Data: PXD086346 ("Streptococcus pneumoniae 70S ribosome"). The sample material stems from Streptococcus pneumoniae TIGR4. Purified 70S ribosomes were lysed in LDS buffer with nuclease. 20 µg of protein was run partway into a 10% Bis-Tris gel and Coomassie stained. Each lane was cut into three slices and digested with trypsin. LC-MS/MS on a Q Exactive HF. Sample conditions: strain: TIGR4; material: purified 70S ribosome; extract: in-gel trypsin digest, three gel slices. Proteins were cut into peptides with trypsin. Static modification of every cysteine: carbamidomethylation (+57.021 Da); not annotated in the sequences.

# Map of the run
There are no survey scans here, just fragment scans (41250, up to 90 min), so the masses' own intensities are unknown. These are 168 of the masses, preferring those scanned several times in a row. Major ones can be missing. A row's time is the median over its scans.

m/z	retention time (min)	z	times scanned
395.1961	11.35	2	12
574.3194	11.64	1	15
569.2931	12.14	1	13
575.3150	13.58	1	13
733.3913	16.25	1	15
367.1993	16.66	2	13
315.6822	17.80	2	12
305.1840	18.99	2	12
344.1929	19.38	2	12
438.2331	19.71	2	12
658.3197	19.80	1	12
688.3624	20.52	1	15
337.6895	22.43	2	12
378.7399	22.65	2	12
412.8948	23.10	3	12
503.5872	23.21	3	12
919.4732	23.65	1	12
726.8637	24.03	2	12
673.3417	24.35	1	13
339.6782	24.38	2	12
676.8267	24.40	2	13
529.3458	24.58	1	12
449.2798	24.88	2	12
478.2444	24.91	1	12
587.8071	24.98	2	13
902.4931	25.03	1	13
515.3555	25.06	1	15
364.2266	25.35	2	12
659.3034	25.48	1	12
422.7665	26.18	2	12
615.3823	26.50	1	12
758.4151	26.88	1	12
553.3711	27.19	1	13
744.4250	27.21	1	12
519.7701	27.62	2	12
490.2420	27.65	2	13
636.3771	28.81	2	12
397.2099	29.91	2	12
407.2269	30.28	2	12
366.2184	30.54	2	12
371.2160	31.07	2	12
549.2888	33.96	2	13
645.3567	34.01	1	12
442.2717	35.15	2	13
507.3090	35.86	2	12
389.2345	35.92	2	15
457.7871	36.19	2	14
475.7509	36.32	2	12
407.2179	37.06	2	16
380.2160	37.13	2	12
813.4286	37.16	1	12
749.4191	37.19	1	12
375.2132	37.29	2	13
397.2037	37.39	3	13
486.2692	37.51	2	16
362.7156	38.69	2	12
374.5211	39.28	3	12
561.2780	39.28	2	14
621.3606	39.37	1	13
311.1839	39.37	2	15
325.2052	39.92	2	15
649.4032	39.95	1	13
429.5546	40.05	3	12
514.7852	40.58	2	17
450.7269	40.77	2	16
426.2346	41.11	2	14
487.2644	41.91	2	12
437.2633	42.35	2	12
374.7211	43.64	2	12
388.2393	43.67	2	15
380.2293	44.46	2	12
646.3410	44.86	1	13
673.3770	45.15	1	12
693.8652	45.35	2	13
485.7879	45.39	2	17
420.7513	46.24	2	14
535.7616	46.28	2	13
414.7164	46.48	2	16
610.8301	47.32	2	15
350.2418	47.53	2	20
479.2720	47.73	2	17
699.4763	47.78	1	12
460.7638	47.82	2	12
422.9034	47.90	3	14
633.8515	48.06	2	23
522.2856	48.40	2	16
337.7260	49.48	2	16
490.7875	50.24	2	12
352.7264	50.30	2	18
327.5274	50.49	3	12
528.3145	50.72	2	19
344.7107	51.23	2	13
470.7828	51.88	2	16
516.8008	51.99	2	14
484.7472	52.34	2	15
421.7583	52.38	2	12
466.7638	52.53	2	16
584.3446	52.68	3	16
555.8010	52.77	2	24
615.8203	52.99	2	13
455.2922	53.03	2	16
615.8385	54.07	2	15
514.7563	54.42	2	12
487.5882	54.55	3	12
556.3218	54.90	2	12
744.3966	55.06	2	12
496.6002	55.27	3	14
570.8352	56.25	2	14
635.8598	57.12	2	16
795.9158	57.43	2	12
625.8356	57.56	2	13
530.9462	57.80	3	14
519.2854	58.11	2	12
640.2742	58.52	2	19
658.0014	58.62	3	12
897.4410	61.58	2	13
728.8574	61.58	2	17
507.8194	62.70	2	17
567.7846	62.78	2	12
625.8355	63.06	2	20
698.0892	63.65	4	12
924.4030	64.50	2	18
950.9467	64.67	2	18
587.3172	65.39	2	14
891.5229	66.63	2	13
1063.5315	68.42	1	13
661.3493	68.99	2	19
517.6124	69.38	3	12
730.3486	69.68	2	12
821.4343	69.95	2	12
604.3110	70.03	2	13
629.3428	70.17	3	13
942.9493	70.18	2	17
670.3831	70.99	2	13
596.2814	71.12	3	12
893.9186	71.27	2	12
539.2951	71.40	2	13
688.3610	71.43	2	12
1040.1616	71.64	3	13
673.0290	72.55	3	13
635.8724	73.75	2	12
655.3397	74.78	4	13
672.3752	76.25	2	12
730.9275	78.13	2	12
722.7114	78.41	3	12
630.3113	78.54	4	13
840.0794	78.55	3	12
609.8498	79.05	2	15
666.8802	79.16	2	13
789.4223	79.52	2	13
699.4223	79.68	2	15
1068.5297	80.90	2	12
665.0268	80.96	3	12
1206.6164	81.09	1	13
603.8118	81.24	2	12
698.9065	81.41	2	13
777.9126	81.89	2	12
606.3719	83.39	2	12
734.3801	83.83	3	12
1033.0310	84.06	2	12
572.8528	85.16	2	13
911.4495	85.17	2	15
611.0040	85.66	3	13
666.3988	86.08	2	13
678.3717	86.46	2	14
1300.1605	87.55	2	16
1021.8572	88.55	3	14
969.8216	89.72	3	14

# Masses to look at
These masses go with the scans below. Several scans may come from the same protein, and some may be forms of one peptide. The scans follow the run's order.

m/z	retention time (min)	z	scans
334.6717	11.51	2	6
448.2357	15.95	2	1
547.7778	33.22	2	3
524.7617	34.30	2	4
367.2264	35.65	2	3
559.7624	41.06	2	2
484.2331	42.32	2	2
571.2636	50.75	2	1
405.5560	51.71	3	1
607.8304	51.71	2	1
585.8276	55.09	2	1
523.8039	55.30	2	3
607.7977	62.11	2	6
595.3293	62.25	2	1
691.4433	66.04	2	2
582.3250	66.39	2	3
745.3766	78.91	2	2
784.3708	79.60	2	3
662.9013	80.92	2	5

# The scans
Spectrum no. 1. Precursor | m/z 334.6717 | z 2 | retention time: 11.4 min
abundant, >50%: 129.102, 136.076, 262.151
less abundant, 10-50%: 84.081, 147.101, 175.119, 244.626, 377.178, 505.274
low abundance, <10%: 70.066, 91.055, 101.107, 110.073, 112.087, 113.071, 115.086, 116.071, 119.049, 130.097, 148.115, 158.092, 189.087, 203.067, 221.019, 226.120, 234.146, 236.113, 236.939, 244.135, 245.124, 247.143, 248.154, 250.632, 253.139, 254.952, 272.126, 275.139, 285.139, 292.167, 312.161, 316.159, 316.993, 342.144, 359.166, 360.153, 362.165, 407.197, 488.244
Matches: none found

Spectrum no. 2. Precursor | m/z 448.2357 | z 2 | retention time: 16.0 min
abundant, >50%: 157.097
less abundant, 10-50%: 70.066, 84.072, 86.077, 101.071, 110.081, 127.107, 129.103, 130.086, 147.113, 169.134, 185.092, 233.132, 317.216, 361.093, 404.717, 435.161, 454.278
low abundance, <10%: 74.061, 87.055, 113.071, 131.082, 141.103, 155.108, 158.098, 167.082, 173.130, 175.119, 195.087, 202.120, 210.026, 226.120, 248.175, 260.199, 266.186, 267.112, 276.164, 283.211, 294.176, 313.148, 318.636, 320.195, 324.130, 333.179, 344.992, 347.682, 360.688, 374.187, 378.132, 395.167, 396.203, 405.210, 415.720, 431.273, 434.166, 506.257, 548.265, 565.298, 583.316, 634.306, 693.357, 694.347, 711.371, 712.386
Matches: unknown

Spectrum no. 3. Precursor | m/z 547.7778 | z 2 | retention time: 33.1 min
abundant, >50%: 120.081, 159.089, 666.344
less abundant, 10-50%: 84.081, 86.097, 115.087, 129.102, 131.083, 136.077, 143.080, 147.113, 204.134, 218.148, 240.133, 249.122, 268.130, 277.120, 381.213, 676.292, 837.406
Matches: {"ASVGNPSTYAK": "secure, 99%"}
Peak labels: 147.113 [y1 +K] | 218.148 [y2 +A] | 381.213 [y3 +Y] | 666.344 [y6 +PST] | 837.406 [y8 +GN] | 129.102 [y1-H2O] | 240.133 [b3-H2O] | 131.083 [a2] | 84.081 [imm. K-NH3] | 136.077 [imm. Y]

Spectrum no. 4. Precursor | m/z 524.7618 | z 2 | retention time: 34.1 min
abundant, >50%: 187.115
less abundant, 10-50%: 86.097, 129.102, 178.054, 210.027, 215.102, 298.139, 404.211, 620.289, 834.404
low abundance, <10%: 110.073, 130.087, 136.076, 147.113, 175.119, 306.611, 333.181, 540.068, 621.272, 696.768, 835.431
Matches: {"DVTLSEAGEK": "secure, 99%"}
Peak labels: 147.113 [y1 +K] | 333.181 [y3 +GE] | 404.211 [y4 +A] | 620.289 [y6 +SE] | 834.404 [y8 +TL] | 215.102 [b2 +DV] | 129.102 [y1-H2O] | 130.087 [y1-NH3] | 298.139 [b3-H2O] | 86.097 [imm. L/I]

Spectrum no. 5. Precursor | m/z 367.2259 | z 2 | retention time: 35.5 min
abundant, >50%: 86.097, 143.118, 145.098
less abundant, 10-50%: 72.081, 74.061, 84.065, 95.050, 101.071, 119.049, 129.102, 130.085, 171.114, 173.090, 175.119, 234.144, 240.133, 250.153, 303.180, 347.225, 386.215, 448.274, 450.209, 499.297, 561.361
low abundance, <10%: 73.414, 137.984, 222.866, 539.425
Matches: {"TALTLSK": "secure, 98%"}
Peak labels: 234.144 [y2 +SK] | 347.225 [y3 +L] | 448.274 [y4 +T] | 561.361 [y5 +L] | 173.090 [b2 +TA] | 129.102 [y1-H2O] | 130.085 [y1-NH3] | 74.061 [a1] | 145.098 [a2] | 86.097 [imm. L/I]

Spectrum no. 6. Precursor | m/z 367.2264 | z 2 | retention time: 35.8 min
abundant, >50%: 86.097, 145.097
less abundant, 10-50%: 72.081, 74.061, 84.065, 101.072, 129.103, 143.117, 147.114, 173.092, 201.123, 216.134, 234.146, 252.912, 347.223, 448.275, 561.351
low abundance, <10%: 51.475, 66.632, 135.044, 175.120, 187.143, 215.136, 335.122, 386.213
The same precursor as scan 5 and at about the same time. Recurring here: scan 5's b2, y2, y3, y4 and y5.
Matches: {"TALTLSK": "secure, 98%"}
Peak labels: 147.114 [y1 +K] | 234.146 [y2 +S] | 347.223 [y3 +L] | 448.275 [y4 +T] | 561.351 [y5 +L] | 173.092 [b2 +TA] | 129.103 [y1-H2O] | 216.134 [y2-H2O] | 74.061 [a1] | 145.097 [a2] | 187.143 [LT-CO internal] | 201.123 [LS internal] | 215.136 [LT internal] | 86.097 [imm. L/I]

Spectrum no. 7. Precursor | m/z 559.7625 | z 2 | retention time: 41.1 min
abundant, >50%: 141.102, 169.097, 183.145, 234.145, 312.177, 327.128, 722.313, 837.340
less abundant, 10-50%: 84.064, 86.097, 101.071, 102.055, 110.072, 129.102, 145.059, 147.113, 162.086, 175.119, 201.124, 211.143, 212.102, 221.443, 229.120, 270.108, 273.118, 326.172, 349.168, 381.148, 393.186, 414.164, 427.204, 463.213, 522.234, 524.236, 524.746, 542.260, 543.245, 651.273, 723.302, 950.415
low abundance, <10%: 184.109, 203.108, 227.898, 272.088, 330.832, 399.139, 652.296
Matches: {"APLDAEEMSR": "secure, 99%"}
Peak labels: 175.119 [y1 +R] | 393.186 [y3 +MS] | 522.234 [y4 +E] | 651.273 [y5 +E] | 722.313 [y6 +A] | 837.340 [y7 +D] | 950.415 [y8 +L] | 524.236 [y9^2 +P] | 169.097 [b2 +AP] | 141.102 [a2] | 326.172 [PLD internal] | 86.097 [imm. L/I] | 102.055 [imm. E]

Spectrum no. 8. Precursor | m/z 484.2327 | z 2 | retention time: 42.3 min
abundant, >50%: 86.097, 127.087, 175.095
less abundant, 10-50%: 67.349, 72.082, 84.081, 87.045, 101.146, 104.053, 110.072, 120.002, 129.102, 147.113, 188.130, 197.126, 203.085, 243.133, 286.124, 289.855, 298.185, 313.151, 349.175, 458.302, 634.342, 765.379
Matches: {"AMMTAISDK": "secure, 99%"}
Peak labels: 147.113 [y1 +K] | 349.175 [y3 +SD] | 634.342 [y6 +TAI] | 765.379 [y7 +M] | 203.085 [b2 +AM] | 129.102 [y1-H2O] | 84.081 [imm. K-NH3] | 86.097 [imm. L/I] | 104.053 [imm. M]

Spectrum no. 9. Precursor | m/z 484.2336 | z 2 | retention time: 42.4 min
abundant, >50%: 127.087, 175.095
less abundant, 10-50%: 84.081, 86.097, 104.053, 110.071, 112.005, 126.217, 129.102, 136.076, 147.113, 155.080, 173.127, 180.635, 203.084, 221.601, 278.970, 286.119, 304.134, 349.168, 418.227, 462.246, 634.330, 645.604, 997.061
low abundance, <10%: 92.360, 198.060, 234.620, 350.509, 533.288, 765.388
Same precursor as scan 8 and at about the same time. Shared peaks include that scan's b2, y1, y3, y6 and y7.
Matches: {"AMMTAISDK": "secure, 99%"}
Peak labels: 147.113 [y1 +K] | 349.168 [y3 +SD] | 462.246 [y4 +I] | 533.288 [y5 +A] | 634.330 [y6 +T] | 765.388 [y7 +M] | 203.084 [b2 +AM] | 129.102 [y1-H2O] | 84.081 [imm. K-NH3] | 86.097 [imm. L/I] | 104.053 [imm. M]

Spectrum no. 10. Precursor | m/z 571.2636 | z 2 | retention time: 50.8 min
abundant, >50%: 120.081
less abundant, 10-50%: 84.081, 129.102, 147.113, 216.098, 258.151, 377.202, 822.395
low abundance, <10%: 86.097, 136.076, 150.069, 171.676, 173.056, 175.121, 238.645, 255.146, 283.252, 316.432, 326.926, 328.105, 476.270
Matches: {"DGFSQMVTEK": "secure, 99%"}
Peak labels: 147.113 [y1 +K] | 377.202 [y3 +TE] | 476.270 [y4 +V] | 822.395 [y7 +SQM] | 173.056 [b2 +DG] | 129.102 [y1-H2O] | 216.098 [SQ internal] | 84.081 [imm. K-NH3] | 120.081 [imm. F]

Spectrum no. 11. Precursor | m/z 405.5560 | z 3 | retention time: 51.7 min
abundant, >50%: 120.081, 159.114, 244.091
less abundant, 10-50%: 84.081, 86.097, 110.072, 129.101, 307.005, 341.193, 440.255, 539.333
Matches: {"SVDQVFVVGHK": "probable, 90%"}
Peak labels: 341.193 [y3 +GHK] | 440.255 [y4 +V] | 539.333 [y5 +V] | 129.101 [y1-H2O] | 159.114 [a2] | 244.091 [DQ internal] | 84.081 [imm. K-NH3] | 110.072 [imm. H] | 120.081 [imm. F]

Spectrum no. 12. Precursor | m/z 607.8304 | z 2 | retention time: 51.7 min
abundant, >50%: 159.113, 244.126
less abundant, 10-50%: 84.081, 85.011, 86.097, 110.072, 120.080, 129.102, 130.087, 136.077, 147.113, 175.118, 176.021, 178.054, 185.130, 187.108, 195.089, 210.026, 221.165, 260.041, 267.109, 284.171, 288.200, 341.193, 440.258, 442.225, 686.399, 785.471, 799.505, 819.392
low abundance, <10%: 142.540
Matches: {"SVDQVFVVGHK": "secure, 99%"}
Peak labels: 147.113 [y1 +K] | 284.171 [y2 +H] | 341.193 [y3 +G] | 440.258 [y4 +V] | 686.399 [y6 +FV] | 785.471 [y7 +V] | 187.108 [b2 +SV] | 129.102 [y1-H2O] | 130.087 [y1-NH3] | 159.113 [a2] | 195.089 [GH internal] | 84.081 [imm. K-NH3] | 110.072 [imm. H] | 120.080 [imm. F]

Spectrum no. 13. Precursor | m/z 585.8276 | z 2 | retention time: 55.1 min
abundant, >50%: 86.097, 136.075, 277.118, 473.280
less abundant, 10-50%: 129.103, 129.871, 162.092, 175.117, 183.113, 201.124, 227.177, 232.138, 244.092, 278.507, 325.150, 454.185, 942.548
Matches: {"EVNELILQGR": "probable, 90%"}
Peak labels: 175.117 [y1 +R] | 232.138 [y2 +G] | 473.280 [y4 +LQ] | 942.548 [y8] | 325.150 [b3-H2O] | 454.185 [b4-H2O] | 201.124 [a2] | 227.177 [LI internal] | 244.092 [NE internal] | 86.097 [imm. L/I]

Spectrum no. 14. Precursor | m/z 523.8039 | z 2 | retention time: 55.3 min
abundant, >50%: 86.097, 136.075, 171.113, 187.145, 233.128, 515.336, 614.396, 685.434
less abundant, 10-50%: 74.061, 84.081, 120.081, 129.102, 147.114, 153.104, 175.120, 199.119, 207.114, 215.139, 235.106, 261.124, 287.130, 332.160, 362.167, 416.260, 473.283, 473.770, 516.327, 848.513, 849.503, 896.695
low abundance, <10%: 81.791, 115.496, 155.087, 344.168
Matches: {"TPYAVVQLR": "secure, 99%"}
Peak labels: 175.120 [y1 +R] | 416.260 [y3 +QL] | 515.336 [y4 +V] | 614.396 [y5 +V] | 685.434 [y6 +A] | 848.513 [y7 +Y] | 473.283 [y8^2 +P] | 362.167 [b3 +TPY] | 74.061 [a1] | 171.113 [a2] | 207.114 [YA-CO internal] | 233.128 [PY-CO internal] | 235.106 [YA internal] | 261.124 [PY internal] | 332.160 [PYA internal] | 86.097 [imm. L/I] | 136.075 [imm. Y]

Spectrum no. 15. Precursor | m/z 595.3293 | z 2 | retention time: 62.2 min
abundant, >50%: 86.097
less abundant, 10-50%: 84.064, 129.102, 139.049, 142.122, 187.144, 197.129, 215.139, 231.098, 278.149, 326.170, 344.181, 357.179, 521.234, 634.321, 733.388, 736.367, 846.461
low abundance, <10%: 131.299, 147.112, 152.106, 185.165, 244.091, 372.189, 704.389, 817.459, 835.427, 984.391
Matches: {"LTEIVLNEMK": "secure, 99%"}
Peak labels: 147.112 [y1 +K] | 278.149 [y2 +M] | 521.234 [y4 +NE] | 634.321 [y5 +L] | 733.388 [y6 +V] | 846.461 [y7 +I] | 215.139 [b2 +LT] | 344.181 [b3 +E] | 129.102 [y1-H2O] | 197.129 [b2-H2O] | 326.170 [b3-H2O] | 187.144 [a2] | 231.098 [TE internal] | 244.091 [NE internal] | 86.097 [imm. L/I]

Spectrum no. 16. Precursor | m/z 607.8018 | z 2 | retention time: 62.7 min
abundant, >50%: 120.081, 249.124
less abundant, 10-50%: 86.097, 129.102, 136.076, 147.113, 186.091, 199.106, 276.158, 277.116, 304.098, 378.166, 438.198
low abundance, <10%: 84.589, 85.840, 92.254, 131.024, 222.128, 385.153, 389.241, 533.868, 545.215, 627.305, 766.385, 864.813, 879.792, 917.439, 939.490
Matches: {"FETATEFLEK": "secure, 99%"}
Peak labels: 147.113 [y1 +K] | 276.158 [y2 +E] | 389.241 [y3 +L] | 766.385 [y6 +TEF] | 277.116 [b2 +FE] | 378.166 [b3 +T] | 129.102 [y1-H2O] | 249.124 [a2] | 86.097 [imm. L/I] | 120.081 [imm. F]

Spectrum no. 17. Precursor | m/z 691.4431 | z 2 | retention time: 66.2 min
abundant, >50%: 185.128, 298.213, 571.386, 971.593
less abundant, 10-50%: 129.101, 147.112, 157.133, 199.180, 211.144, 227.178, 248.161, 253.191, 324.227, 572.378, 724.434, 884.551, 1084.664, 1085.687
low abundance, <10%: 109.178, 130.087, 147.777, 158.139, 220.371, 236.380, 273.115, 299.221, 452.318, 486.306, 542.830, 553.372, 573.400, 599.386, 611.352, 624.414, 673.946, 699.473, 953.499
Matches: {"AILLLLLEEAKR": "probable, 85%", "another sequence or form": "outside chance, 15%"}
Peak labels: 971.593 [y8] | 486.306 [y8^2] | 1084.664 [y9 +L] | 542.830 [y9^2] | 599.386 [y10^2 +L] | 185.128 [b2 +AI] | 298.213 [b3 +L] | 157.133 [a2]

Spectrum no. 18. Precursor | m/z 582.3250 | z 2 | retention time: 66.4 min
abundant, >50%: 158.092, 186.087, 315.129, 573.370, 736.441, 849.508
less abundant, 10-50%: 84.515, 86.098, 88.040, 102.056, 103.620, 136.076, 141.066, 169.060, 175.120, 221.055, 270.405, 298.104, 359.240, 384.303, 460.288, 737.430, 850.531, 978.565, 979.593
Matches: {"NAELYLTALR": "uncertain, 50%", "NAEIYLTALR": "uncertain, 50%"}
These differ only by I and L, which have the same mass.
Peak labels (top candidate): 175.120 [y1 +R] | 359.240 [y3 +AL] | 460.288 [y4 +T] | 573.370 [y5 +L] | 736.441 [y6 +Y] | 849.508 [y7 +L] | 978.565 [y8 +E] | 186.087 [b2 +NA] | 315.129 [b3 +E] | 169.060 [b2-NH3] | 298.104 [b3-NH3] | 158.092 [a2] | 86.098 [imm. L/I] | 102.056 [imm. E] | 136.076 [imm. Y]

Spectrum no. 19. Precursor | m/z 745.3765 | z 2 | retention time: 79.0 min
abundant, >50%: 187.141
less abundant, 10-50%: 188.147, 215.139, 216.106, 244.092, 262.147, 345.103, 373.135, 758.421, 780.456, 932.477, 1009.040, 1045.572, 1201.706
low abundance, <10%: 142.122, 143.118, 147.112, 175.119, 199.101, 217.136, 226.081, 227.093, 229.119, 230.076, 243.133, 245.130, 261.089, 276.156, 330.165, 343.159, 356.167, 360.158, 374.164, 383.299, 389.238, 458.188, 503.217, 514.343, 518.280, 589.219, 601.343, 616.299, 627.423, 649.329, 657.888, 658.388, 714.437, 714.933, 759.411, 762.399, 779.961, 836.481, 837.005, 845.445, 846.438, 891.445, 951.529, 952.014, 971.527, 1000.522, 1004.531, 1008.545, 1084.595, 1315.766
Matches: {"NEELIELMELEK": "secure, 99%"}
Peak labels: 147.112 [y1 +K] | 276.156 [y2 +E] | 389.238 [y3 +L] | 518.280 [y4 +E] | 762.399 [y6 +LM] | 891.445 [y7 +E] | 1004.531 [y8 +I] | 244.092 [b2 +NE] | 373.135 [b3 +E] | 226.081 [b2-H2O]

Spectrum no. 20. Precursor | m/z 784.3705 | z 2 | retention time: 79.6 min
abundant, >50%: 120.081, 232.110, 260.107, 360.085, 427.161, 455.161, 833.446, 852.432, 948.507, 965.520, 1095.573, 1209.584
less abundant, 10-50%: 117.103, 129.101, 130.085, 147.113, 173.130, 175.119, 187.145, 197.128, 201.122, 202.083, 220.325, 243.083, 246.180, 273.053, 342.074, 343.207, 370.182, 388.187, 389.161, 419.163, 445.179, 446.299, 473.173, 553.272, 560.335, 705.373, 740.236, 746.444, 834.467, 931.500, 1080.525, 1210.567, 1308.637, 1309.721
Matches: no reliable match

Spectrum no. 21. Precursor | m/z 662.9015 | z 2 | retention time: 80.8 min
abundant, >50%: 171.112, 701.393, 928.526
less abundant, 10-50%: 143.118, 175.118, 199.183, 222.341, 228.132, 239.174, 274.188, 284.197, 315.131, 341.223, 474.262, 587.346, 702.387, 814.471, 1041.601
Matches: {"VALLNLNLAEVR": "secure, 99%"}
Peak labels: 175.118 [y1 +R] | 274.188 [y2 +V] | 474.262 [y4 +AE] | 587.346 [y5 +L] | 701.393 [y6 +N] | 814.471 [y7 +L] | 928.526 [y8 +N] | 1041.601 [y9 +L] | 171.112 [b2 +VA] | 284.197 [b3 +L] | 143.118 [a2] | 228.132 [LN internal]

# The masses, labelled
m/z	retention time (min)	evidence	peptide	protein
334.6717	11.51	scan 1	unassigned	-
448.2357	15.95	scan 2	unassigned	-
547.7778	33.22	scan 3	ASVGNPSTYAK	Cyclic-di-AMP phosphodiesterase (A0A0H2USK7)
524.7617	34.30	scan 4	DVTLSEAGEK	Cyclic-di-AMP phosphodiesterase (A0A0H2USK7)
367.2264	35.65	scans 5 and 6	TALTLSK	Cyclic-di-AMP phosphodiesterase (A0A0H2USK7)
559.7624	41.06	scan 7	APLDAEEMSR	Magnesium transporter, CorA family (A0A0H2UNC1)
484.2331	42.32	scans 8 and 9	AMMTAISDK	Cyclic-di-AMP phosphodiesterase (A0A0H2USK7)
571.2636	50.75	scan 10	DGFSQMVTEK	trmFO
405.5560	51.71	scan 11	SVDQVFVVGHK	Cyclic-di-AMP phosphodiesterase (A0A0H2USK7)
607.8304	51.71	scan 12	SVDQVFVVGHK	Cyclic-di-AMP phosphodiesterase (A0A0H2USK7)
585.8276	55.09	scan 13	EVNELILQGR	Cyclic-di-AMP phosphodiesterase (A0A0H2USK7)
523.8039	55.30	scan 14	TPYAVVQLR	trmFO
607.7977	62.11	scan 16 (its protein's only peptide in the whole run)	FETATEFLEK	TPR domain protein (A0A0H2UQR2) (rests on one peptide)
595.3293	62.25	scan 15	LTEIVLNEMK	Cyclic-di-AMP phosphodiesterase (A0A0H2USK7)
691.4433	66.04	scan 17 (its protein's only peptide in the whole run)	AILLLLLEEAKR	Carbohydrate kinase, PfkB family (A0A0H2UNG9) (rests on one peptide)
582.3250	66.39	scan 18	NAELYLTALR (I or L uncertain)	Magnesium transporter, CorA family (A0A0H2UNC1)
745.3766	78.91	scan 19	NEELIELMELEK	Magnesium transporter, CorA family (A0A0H2UNC1)
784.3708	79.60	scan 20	unassigned	-
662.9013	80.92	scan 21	VALLNLNLAEVR	Cyclic-di-AMP phosphodiesterase (A0A0H2USK7)

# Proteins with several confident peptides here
- Scans 3, 4, 5, 6, 8, 9, 11, 12, 13, 15 and 21: 8 peptides of Cyclic-di-AMP phosphodiesterase (SP_2205, A0A0H2USK7). These scans cover residues 126-136, 278-289, 325-333, 336-346, 422-428, 540-549 and 632-651 of its 657 residues.
- Scans 7, 18 and 19: 3 peptides of Magnesium transporter, CorA family (SP_0185, A0A0H2UNC1). These scans cover residues 50-59, 137-146 and 165-176 of its 314 residues.
- Scans 10 and 14: 2 peptides of Methylenetetrahydrofolate--tRNA-(uracil-5-)-methyltransferase TrmFO (trmFO, Q97R84). These scans cover residues 100-109 and 267-275 of its 444 residues.